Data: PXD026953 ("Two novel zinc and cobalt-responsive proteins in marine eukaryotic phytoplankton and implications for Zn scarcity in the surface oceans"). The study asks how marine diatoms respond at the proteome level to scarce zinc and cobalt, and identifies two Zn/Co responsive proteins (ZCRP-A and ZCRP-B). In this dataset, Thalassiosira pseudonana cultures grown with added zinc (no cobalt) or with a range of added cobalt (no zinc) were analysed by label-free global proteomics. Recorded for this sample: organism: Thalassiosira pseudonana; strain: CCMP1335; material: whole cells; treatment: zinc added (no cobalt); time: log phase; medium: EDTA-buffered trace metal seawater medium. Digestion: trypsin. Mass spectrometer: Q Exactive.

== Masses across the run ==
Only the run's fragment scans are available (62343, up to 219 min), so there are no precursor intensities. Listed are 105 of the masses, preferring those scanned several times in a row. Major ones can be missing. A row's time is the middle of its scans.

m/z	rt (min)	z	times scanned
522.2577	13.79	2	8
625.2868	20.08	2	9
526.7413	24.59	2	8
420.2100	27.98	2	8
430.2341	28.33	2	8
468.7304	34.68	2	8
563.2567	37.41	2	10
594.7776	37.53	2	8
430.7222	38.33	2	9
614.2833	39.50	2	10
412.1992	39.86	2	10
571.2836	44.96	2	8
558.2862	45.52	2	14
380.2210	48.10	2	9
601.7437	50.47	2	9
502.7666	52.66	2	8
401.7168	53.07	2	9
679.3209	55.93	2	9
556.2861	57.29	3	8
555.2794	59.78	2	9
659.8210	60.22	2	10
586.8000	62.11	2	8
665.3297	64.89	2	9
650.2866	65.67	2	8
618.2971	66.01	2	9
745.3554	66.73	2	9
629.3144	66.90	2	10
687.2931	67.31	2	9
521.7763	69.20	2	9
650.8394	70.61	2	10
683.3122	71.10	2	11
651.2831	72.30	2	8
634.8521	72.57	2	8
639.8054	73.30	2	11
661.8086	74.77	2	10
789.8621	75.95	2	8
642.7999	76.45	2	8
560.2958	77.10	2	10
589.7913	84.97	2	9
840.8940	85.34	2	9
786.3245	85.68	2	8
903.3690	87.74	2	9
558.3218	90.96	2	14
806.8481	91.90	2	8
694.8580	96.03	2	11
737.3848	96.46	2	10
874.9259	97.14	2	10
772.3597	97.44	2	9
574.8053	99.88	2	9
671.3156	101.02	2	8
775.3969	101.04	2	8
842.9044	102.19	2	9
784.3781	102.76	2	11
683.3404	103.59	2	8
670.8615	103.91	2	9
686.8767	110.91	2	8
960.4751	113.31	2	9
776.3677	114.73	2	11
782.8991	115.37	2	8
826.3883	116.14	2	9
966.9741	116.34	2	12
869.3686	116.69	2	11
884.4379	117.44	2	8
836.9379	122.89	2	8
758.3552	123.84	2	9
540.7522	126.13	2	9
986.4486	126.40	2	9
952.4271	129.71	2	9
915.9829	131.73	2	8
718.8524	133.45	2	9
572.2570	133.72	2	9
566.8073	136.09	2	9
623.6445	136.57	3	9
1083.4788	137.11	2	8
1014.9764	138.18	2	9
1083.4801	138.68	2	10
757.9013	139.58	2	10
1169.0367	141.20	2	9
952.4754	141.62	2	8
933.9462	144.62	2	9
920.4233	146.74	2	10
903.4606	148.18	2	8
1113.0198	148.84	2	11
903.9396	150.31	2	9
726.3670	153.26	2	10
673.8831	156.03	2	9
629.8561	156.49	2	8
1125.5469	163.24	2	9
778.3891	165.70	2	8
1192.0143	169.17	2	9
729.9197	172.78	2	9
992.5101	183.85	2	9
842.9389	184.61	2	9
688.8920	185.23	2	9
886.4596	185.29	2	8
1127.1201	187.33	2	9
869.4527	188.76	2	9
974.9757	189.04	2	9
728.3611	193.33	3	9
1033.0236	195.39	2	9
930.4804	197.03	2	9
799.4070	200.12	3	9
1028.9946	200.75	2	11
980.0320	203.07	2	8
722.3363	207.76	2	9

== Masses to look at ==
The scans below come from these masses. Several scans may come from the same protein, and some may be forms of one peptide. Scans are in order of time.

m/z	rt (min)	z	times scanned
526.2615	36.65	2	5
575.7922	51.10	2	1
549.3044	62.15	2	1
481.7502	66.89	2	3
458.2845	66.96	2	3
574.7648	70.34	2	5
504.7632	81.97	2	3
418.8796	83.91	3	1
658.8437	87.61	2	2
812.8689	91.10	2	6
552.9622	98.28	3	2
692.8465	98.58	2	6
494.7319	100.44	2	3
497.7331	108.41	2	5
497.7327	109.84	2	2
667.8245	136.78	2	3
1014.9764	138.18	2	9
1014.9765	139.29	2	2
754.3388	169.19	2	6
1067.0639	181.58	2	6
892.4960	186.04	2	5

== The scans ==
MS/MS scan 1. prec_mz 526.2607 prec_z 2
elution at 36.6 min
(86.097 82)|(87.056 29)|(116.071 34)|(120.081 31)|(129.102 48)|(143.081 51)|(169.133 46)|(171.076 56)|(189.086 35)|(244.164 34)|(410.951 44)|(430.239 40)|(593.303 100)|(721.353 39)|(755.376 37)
Putative peptide: STAAQYASPR
How sure: good
Source protein: Uncharacterized protein (THAPSDRAFT_9943, B8CCQ6, Thalassiosira pseudonana)
Fragment matches: y(5) (593.303) | b(2)-H2O (171.076) | y(4) (430.239) | y(6) (721.353) | b(2) (189.086)

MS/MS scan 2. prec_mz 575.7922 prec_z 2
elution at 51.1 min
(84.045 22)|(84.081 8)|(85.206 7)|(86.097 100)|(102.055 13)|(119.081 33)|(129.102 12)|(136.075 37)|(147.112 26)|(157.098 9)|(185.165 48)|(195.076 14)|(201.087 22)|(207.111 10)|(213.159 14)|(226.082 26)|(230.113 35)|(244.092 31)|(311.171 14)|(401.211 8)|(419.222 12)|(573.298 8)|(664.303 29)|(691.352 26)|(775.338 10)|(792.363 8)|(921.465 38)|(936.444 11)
Putative peptide: unknown

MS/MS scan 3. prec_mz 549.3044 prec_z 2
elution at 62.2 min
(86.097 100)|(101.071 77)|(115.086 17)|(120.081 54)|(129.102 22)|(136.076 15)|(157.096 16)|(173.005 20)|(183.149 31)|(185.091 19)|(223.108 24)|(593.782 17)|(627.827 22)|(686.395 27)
Putative peptide: SPQVAQALQR
How sure: tentative
Source protein: Uncharacterized protein (THAPSDRAFT_21911, B8BYP7, Thalassiosira pseudonana), if the peptide is right
Fragment matches: L/I immonium (86.097) | Q immonium (101.071) | y(6) (686.395) | b(2) (185.091) | a(2) (157.096)

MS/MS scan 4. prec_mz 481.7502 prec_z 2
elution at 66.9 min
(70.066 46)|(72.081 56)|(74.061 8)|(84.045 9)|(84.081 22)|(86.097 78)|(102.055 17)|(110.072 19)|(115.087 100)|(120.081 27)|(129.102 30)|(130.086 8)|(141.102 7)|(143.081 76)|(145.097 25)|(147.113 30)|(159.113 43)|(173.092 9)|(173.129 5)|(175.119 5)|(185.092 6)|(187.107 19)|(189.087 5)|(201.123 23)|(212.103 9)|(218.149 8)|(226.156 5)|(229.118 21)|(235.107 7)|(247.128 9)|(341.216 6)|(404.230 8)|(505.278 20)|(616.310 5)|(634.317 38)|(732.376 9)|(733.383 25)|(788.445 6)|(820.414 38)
Putative peptide: AASVETWAK
How sure: firm
Source protein: assimilatory sulfite reductase (ferredoxin) (THAPSDRAFT_270365, B8BZI8, Thalassiosira pseudonana)
Fragment matches: a(2) (115.087) | b(2) (143.081) | V immonium (72.081) | internal SV-CO (159.113) | y(5) (634.317) | y(7) (820.414) | y(1)-H2O (129.102) | y(1) (147.113) | y(6) (733.383) | y(2)-NH3 (201.123) | K-NH3 immonium (84.081) | internal VE (229.118) | y(4) (505.278) | internal SV (187.107) | E immonium (102.055) | E-H2O immonium (84.045) | b(3)-H2O (212.103) | y(1)-NH3 (130.086) | y(3) (404.230) | T immonium (74.061) | y(2) (218.149) | y(5)-H2O (616.310)

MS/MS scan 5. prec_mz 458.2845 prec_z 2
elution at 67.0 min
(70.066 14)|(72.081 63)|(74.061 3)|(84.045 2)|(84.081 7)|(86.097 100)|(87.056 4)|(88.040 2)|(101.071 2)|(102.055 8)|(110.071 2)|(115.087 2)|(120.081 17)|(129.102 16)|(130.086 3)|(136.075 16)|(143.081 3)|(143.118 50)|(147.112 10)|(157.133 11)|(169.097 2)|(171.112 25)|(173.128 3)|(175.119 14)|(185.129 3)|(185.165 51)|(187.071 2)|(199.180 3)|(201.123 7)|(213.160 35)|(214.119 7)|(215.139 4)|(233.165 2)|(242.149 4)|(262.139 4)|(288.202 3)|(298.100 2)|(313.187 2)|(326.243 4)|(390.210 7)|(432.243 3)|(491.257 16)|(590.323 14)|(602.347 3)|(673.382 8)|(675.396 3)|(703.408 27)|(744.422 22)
Putative peptide: VILVTGASR
How sure: good
Source protein: 3-oxoacyl-[acyl-carrier-protein] reductase (THAPSDRAFT_270321, B8BTK3, Thalassiosira pseudonana)
Fragment matches: L/I immonium (86.097) | V immonium (72.081) | a(2) (185.165) | b(2) (213.160) | y(7) (703.408) | y(5) (491.257) | y(1) (175.119) | y(6) (590.323) | y(4) (390.210) | internal VT (201.123) | b(3) (326.243) | T immonium (74.061) | internal VT-CO (173.128)

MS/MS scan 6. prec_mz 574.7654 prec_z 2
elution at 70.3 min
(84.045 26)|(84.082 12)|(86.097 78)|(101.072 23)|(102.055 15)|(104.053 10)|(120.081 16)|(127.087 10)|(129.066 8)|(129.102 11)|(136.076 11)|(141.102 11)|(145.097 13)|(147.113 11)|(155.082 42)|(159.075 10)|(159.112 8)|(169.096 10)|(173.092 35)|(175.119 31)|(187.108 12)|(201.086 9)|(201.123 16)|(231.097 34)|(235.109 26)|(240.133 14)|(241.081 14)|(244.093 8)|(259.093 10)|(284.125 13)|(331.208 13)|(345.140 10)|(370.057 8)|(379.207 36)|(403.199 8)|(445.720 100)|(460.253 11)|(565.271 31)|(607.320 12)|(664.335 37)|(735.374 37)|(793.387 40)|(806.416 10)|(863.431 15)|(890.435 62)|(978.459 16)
Putative peptide: EEPGEFEGVR
How sure: firm
Source protein: Transmembrane 9 superfamily member (THAPSDRAFT_268775, B8C0G7, Thalassiosira pseudonana)
Fragment matches: y(8)++ (445.720) | y(8) (890.435) | y(7) (793.387) | a(2) (231.097) | y(1) (175.119) | E-H2O immonium (84.045) | F immonium (120.081) | a(1) (102.055) | b(2)-H2O (241.081) | internal EPG (284.125) | y(3) (331.208) | y(5) (607.320) | y(4) (460.253) | b(2) (259.093)

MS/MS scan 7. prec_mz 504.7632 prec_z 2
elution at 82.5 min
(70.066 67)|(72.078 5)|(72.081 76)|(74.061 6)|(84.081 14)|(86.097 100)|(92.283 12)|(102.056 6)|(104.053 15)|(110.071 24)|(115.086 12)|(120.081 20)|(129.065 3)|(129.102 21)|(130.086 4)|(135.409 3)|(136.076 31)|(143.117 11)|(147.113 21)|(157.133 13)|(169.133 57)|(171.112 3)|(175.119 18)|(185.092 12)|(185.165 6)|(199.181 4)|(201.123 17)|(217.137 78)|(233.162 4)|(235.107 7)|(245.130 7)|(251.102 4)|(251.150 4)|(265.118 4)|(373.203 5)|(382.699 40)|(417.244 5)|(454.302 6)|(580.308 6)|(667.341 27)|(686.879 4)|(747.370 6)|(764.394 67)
Putative peptide: IMPSYIER
How sure: firm
Source protein: assimilatory sulfite reductase (ferredoxin) (THAPSDRAFT_270365, B8BZI8, Thalassiosira pseudonana)
Fragment matches: L/I immonium (86.097) | a(2) (217.137) | P immonium (70.066) | y(6) (764.394) | y(6)++ (382.699) | Y immonium (136.076) | y(5) (667.341) | y(1) (175.119) | M immonium (104.053) | internal PS (185.092) | b(2) (245.130) | E immonium (102.056) | y(4) (580.308) | y(6)-NH3 (747.370) | y(3) (417.244) | internal SY (251.102)

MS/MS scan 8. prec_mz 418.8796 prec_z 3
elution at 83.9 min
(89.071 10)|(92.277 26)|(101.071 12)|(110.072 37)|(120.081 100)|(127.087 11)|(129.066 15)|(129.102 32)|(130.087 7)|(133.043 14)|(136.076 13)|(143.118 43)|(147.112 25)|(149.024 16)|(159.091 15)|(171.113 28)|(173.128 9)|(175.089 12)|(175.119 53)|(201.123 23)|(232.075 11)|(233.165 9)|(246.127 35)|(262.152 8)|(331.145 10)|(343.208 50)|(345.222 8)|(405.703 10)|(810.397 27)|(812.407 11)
Putative peptide: unknown

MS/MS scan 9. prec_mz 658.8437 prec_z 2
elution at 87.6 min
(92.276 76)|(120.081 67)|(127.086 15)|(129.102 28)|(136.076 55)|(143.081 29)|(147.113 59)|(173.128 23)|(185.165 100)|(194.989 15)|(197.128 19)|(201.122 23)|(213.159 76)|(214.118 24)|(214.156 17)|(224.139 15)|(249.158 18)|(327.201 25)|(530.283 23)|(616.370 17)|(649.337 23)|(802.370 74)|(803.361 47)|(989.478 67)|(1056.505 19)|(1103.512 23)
Putative peptide: none found

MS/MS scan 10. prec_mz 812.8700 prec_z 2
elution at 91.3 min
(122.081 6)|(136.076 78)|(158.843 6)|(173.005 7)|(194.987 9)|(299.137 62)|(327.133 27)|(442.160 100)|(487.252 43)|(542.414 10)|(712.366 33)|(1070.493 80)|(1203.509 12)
Putative peptide: YYDLPTC[Carbamidomethyl]PQPNEK
How sure: good
Source protein: Transmembrane 9 superfamily member (THAPSDRAFT_268775, B8C0G7, Thalassiosira pseudonana)
Fragment matches: b(3) (442.160) | y(9) (1070.493) | Y immonium (136.076) | a(2) (299.137) | y(4) (487.252) | y(6) (712.366) | b(2) (327.133)

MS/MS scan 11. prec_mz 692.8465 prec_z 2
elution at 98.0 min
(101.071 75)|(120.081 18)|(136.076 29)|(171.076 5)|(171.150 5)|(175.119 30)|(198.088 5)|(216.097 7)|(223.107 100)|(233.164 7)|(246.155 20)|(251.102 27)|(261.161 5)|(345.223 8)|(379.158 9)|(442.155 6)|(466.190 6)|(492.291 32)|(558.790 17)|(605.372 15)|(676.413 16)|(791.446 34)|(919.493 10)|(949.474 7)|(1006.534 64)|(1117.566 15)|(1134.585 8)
Putative peptide: SYQSQDAIFVAR
How sure: firm
Source protein: RS11, ribosomal protein 11 40S small ribosomal subunit (RS11, B8C1P3, Thalassiosira pseudonana)
Fragment matches: a(2) (223.107) | Q immonium (101.071) | y(9) (1006.534) | y(7) (791.446) | y(4) (492.291) | y(1) (175.119) | Y immonium (136.076) | b(2) (251.102) | y(2) (246.155) | F immonium (120.081) | y(10)-H2O++ (558.790) | y(6) (676.413) | y(5) (605.372) | y(10)-NH3 (1117.566) | y(8) (919.493) | b(3) (379.158) | y(3) (345.223) | y(10) (1134.585) | internal QS (216.097) | b(4) (466.190) | internal QS-H2O (198.088)

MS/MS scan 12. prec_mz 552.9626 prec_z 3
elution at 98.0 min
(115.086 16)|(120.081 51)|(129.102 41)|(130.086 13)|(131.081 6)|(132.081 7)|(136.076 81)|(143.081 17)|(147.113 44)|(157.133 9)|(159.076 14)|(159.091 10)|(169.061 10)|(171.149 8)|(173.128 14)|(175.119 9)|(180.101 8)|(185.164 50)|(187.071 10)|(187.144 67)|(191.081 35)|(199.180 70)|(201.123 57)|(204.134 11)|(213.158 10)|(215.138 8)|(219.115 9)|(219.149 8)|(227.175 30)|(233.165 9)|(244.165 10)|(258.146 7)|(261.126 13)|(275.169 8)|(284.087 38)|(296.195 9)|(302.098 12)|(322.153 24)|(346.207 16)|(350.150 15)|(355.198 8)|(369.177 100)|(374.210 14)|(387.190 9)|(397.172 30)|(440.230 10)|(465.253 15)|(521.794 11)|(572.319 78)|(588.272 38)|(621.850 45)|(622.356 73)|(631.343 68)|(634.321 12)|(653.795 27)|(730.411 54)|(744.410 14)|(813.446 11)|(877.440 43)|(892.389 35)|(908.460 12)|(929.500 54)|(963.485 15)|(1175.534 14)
Putative peptide: EGDIVTIGQC[Carbamidomethyl]RPLAK
How sure: firm
Source protein: RS11, ribosomal protein 11 40S small ribosomal subunit (RS11, B8C1P3, Thalassiosira pseudonana)
Fragment matches: y(10)++ (572.319) | y(2)-NH3 (201.123) | y(8) (929.500) | y(11)++ (621.850) | y(1) (147.113) | y(1)-H2O (129.102) | b(3)-H2O (284.087) | b(4)-H2O (397.172) | y(8)++ (465.253) | y(6) (744.410) | a(2) (159.076) | y(1)-NH3 (130.086) | b(3) (302.098) | y(9)++ (521.794) | b(2)-H2O (169.061) | b(2) (187.071)

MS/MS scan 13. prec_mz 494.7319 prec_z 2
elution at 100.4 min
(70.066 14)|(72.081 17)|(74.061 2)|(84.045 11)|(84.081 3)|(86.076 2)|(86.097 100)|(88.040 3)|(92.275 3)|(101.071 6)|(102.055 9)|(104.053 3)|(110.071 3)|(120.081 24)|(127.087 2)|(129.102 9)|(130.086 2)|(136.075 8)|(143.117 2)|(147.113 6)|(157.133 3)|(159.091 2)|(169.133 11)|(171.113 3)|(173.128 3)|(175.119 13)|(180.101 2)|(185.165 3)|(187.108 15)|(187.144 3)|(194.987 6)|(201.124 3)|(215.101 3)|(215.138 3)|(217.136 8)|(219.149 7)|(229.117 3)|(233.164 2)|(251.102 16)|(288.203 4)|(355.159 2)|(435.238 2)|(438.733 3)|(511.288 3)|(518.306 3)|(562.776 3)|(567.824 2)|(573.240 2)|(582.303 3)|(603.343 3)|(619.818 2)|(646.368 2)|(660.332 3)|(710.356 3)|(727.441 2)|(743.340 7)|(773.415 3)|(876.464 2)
Putative peptide: DYQFM[Oxidation]LR
How sure: firm
Source protein: assimilatory sulfite reductase (ferredoxin) (THAPSDRAFT_270365, B8BZI8, Thalassiosira pseudonana)
Fragment matches: L/I immonium (86.097) | F immonium (120.081) | a(2) (251.102) | y(1) (175.119) | Q-NH3 immonium (84.045) | Y immonium (136.075) | Q immonium (101.071) | y(2) (288.203) | M immonium (104.053) | a(1) (88.040) | y(4) (582.303) | y(4)-CH4SO (518.306) | y(5) (710.356) | y(5)-CH4SO (646.368) | y(3) (435.238)

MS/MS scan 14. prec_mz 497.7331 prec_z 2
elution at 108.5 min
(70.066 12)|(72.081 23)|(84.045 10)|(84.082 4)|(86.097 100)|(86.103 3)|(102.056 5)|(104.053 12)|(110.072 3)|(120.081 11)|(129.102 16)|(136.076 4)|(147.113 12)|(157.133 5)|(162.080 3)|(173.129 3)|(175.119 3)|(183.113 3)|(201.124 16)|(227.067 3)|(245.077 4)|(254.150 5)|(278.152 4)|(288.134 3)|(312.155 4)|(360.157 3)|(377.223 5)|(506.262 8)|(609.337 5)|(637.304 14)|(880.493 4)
Putative peptide: EDIMEVMK
How sure: firm
Source protein: assimilatory sulfite reductase (ferredoxin) (THAPSDRAFT_270365, B8BZI8, Thalassiosira pseudonana)
Fragment matches: L/I immonium (86.097) | V immonium (72.081) | y(1)-H2O (129.102) | y(5) (637.304) | M immonium (104.053) | y(1) (147.113) | E-H2O immonium (84.045) | y(4) (506.262) | a(1) (102.056) | y(3) (377.223) | K-NH3 immonium (84.082) | y(2) (278.152) | b(2) (245.077) | b(2)-H2O (227.067) | internal DIM (360.157)

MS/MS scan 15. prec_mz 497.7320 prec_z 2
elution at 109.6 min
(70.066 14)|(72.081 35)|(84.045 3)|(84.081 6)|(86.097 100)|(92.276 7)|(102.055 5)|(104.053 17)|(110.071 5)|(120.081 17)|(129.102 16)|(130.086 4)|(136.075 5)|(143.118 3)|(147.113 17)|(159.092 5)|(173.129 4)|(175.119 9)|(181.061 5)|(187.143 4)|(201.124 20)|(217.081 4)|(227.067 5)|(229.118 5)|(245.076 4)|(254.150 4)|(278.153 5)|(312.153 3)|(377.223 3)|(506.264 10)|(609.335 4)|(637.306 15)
Same precursor as scan 14. Shared peaks include scan 14's b(2), y(1), y(2), y(3), y(4) and y(5).
Putative peptide: EDIMEVMK
How sure: firm
Source protein: assimilatory sulfite reductase (ferredoxin) (THAPSDRAFT_270365, B8BZI8, Thalassiosira pseudonana)
Fragment matches: L/I immonium (86.097) | V immonium (72.081) | internal DI-CO (201.124) | y(1) (147.113) | M immonium (104.053) | y(1)-H2O (129.102) | y(5) (637.306) | y(4) (506.264) | K-NH3 immonium (84.081) | y(2) (278.153) | a(1) (102.055) | b(2)-H2O (227.067) | internal DI (229.118) | a(2) (217.081) | b(2) (245.076) | y(1)-NH3 (130.086) | y(3) (377.223) | E-H2O immonium (84.045)

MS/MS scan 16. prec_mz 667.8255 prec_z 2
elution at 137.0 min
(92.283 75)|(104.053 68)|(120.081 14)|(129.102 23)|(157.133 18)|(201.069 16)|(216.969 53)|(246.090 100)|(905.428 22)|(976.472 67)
Putative peptide: MNIADEEILMR
How sure: good
Source protein: assimilatory sulfite reductase (ferredoxin) (THAPSDRAFT_270365, B8BZI8, Thalassiosira pseudonana)
Fragment matches: b(2) (246.090) | M immonium (104.053) | y(8) (976.472) | y(7) (905.428)

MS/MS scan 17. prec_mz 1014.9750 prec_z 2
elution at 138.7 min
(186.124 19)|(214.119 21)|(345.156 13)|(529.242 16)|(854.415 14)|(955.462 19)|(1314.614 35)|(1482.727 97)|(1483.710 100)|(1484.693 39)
Putative peptide: NVMTTPAPFDTPAYNYAR
How sure: good
Source protein: assimilatory sulfite reductase (ferredoxin) (THAPSDRAFT_270365, B8BZI8, Thalassiosira pseudonana)
Fragment matches: y(11) (1314.614) | b(2) (214.119) | y(8) (955.462) | a(2) (186.124) | b(5)-H2O (529.242) | y(7) (854.415) | b(3) (345.156)

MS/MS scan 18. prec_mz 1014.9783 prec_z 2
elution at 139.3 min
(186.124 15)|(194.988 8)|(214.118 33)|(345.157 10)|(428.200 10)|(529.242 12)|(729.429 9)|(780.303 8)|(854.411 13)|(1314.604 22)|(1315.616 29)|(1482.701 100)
The same precursor as scan 17. Shared peaks include that scan's b(2), b(3), y(7) and y(11).
Putative peptide: NVMTTPAPFDTPAYNYAR
How sure: good
Source protein: assimilatory sulfite reductase (ferredoxin) (THAPSDRAFT_270365, B8BZI8, Thalassiosira pseudonana)
Fragment matches: y(13) (1482.701) | b(2) (214.118) | y(11) isotope (1315.616) | y(11) (1314.604) | a(2) (186.124) | y(7) (854.411) | b(5)-H2O (529.242) | b(3) (345.157)

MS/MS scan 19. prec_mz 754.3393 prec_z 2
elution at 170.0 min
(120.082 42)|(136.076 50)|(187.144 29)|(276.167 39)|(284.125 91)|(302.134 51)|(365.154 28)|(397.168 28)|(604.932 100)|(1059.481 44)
Putative peptide: DSVFYDLYNDTR
How sure: good
Source protein: Methyltransferase type 11 domain-containing protein (THAPSDRAFT_20797, B8BQQ3, Thalassiosira pseudonana)
Fragment matches: b(3)-H2O (284.125) | b(3) (302.134) | Y immonium (136.076) | y(8) (1059.481) | F immonium (120.082) | y(2) (276.167)

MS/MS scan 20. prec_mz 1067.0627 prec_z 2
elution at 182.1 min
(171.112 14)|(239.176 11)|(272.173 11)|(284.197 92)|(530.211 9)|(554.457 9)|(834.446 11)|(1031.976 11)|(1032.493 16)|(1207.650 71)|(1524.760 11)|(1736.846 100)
Putative peptide: GIILPDSTEPIYGTQYLPR
How sure: good
Source protein: assimilatory sulfite reductase (ferredoxin) (THAPSDRAFT_270365, B8BZI8, Thalassiosira pseudonana)
Fragment matches: y(15) (1736.846) | b(3) (284.197) | y(10) (1207.650) | b(2) (171.112) | y(7) (834.446) | y(13) (1524.760) | y(2) (272.173) | internal PDSTE (530.211)

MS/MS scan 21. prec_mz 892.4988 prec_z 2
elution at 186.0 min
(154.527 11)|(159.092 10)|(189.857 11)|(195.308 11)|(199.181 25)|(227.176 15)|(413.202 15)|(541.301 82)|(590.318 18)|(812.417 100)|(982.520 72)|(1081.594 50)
Putative peptide: LIFTDIVGLPSSPPEAK
How sure: good
Source protein: Methyltransferase type 11 domain-containing protein (THAPSDRAFT_20797, B8BQQ3, Thalassiosira pseudonana)
Fragment matches: y(8) (812.417) | y(5) (541.301) | y(10) (982.520) | y(11) (1081.594) | a(2) (199.181) | b(5) (590.318) | b(2) (227.176)

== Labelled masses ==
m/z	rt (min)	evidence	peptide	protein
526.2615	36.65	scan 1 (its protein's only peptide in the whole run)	STAAQYASPR	Uncharacterized protein (B8CCQ6) (rests on one peptide)
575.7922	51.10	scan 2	not assigned	-
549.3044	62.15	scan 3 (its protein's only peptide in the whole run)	SPQVAQALQR (uncertain)	Uncharacterized protein (B8BYP7), if the peptide is right (rests on one peptide)
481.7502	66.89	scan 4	AASVETWAK	assimilatory sulfite reductase (ferredoxin) (B8BZI8)
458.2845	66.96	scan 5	VILVTGASR	3-oxoacyl-[acyl-carrier-protein] reductase (B8BTK3)
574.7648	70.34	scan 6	EEPGEFEGVR	Transmembrane 9 superfamily member (B8C0G7)
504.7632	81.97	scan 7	IMPSYIER	assimilatory sulfite reductase (ferredoxin) (B8BZI8)
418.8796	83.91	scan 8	not assigned	-
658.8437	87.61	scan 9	not assigned	-
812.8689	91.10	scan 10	YYDLPTC[Carbamidomethyl]PQPNEK	Transmembrane 9 superfamily member (B8C0G7)
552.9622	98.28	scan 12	EGDIVTIGQC[Carbamidomethyl]RPLAK	RS11
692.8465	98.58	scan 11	SYQSQDAIFVAR	RS11
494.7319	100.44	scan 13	DYQFM[Oxidation]LR	assimilatory sulfite reductase (ferredoxin) (B8BZI8)
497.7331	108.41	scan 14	EDIMEVMK	assimilatory sulfite reductase (ferredoxin) (B8BZI8)
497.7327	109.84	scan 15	EDIMEVMK	assimilatory sulfite reductase (ferredoxin) (B8BZI8)
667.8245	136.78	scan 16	MNIADEEILMR	assimilatory sulfite reductase (ferredoxin) (B8BZI8)
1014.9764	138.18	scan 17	NVMTTPAPFDTPAYNYAR	assimilatory sulfite reductase (ferredoxin) (B8BZI8)
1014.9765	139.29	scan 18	NVMTTPAPFDTPAYNYAR	assimilatory sulfite reductase (ferredoxin) (B8BZI8)
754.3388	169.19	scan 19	DSVFYDLYNDTR	Methyltransferase type 11 domain-containing protein (B8BQQ3)
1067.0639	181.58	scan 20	GIILPDSTEPIYGTQYLPR	assimilatory sulfite reductase (ferredoxin) (B8BZI8)
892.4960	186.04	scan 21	LIFTDIVGLPSSPPEAK	Methyltransferase type 11 domain-containing protein (B8BQQ3)

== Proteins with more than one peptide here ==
- Scans 4, 7, 13, 14, 15, 16, 17, 18 and 20: 7 peptides of assimilatory sulfite reductase (ferredoxin) (THAPSDRAFT_270365, B8BZI8, Thalassiosira pseudonana). These scans cover residues 156-162, 232-249, 276-284, 302-320, 387-394, 559-566 and 574-584 of its 683 residues.
- Scans 6 and 10: 2 peptides of Transmembrane 9 superfamily member (THAPSDRAFT_268775, B8C0G7, Thalassiosira pseudonana). These scans cover residues 24-36 and 152-161 of its 614 residues.
- Scans 11 and 12: 2 peptides of RS11, ribosomal protein 11 40S small ribosomal subunit (RS11, B8C1P3, Thalassiosira pseudonana). These scans cover residues 17-28 and 127-141 of its 165 residues.
- Scans 19 and 21: 2 peptides of Methyltransferase type 11 domain-containing protein (THAPSDRAFT_20797, B8BQQ3, Thalassiosira pseudonana). These scans cover residues 45-56 and 451-467 of its 574 residues.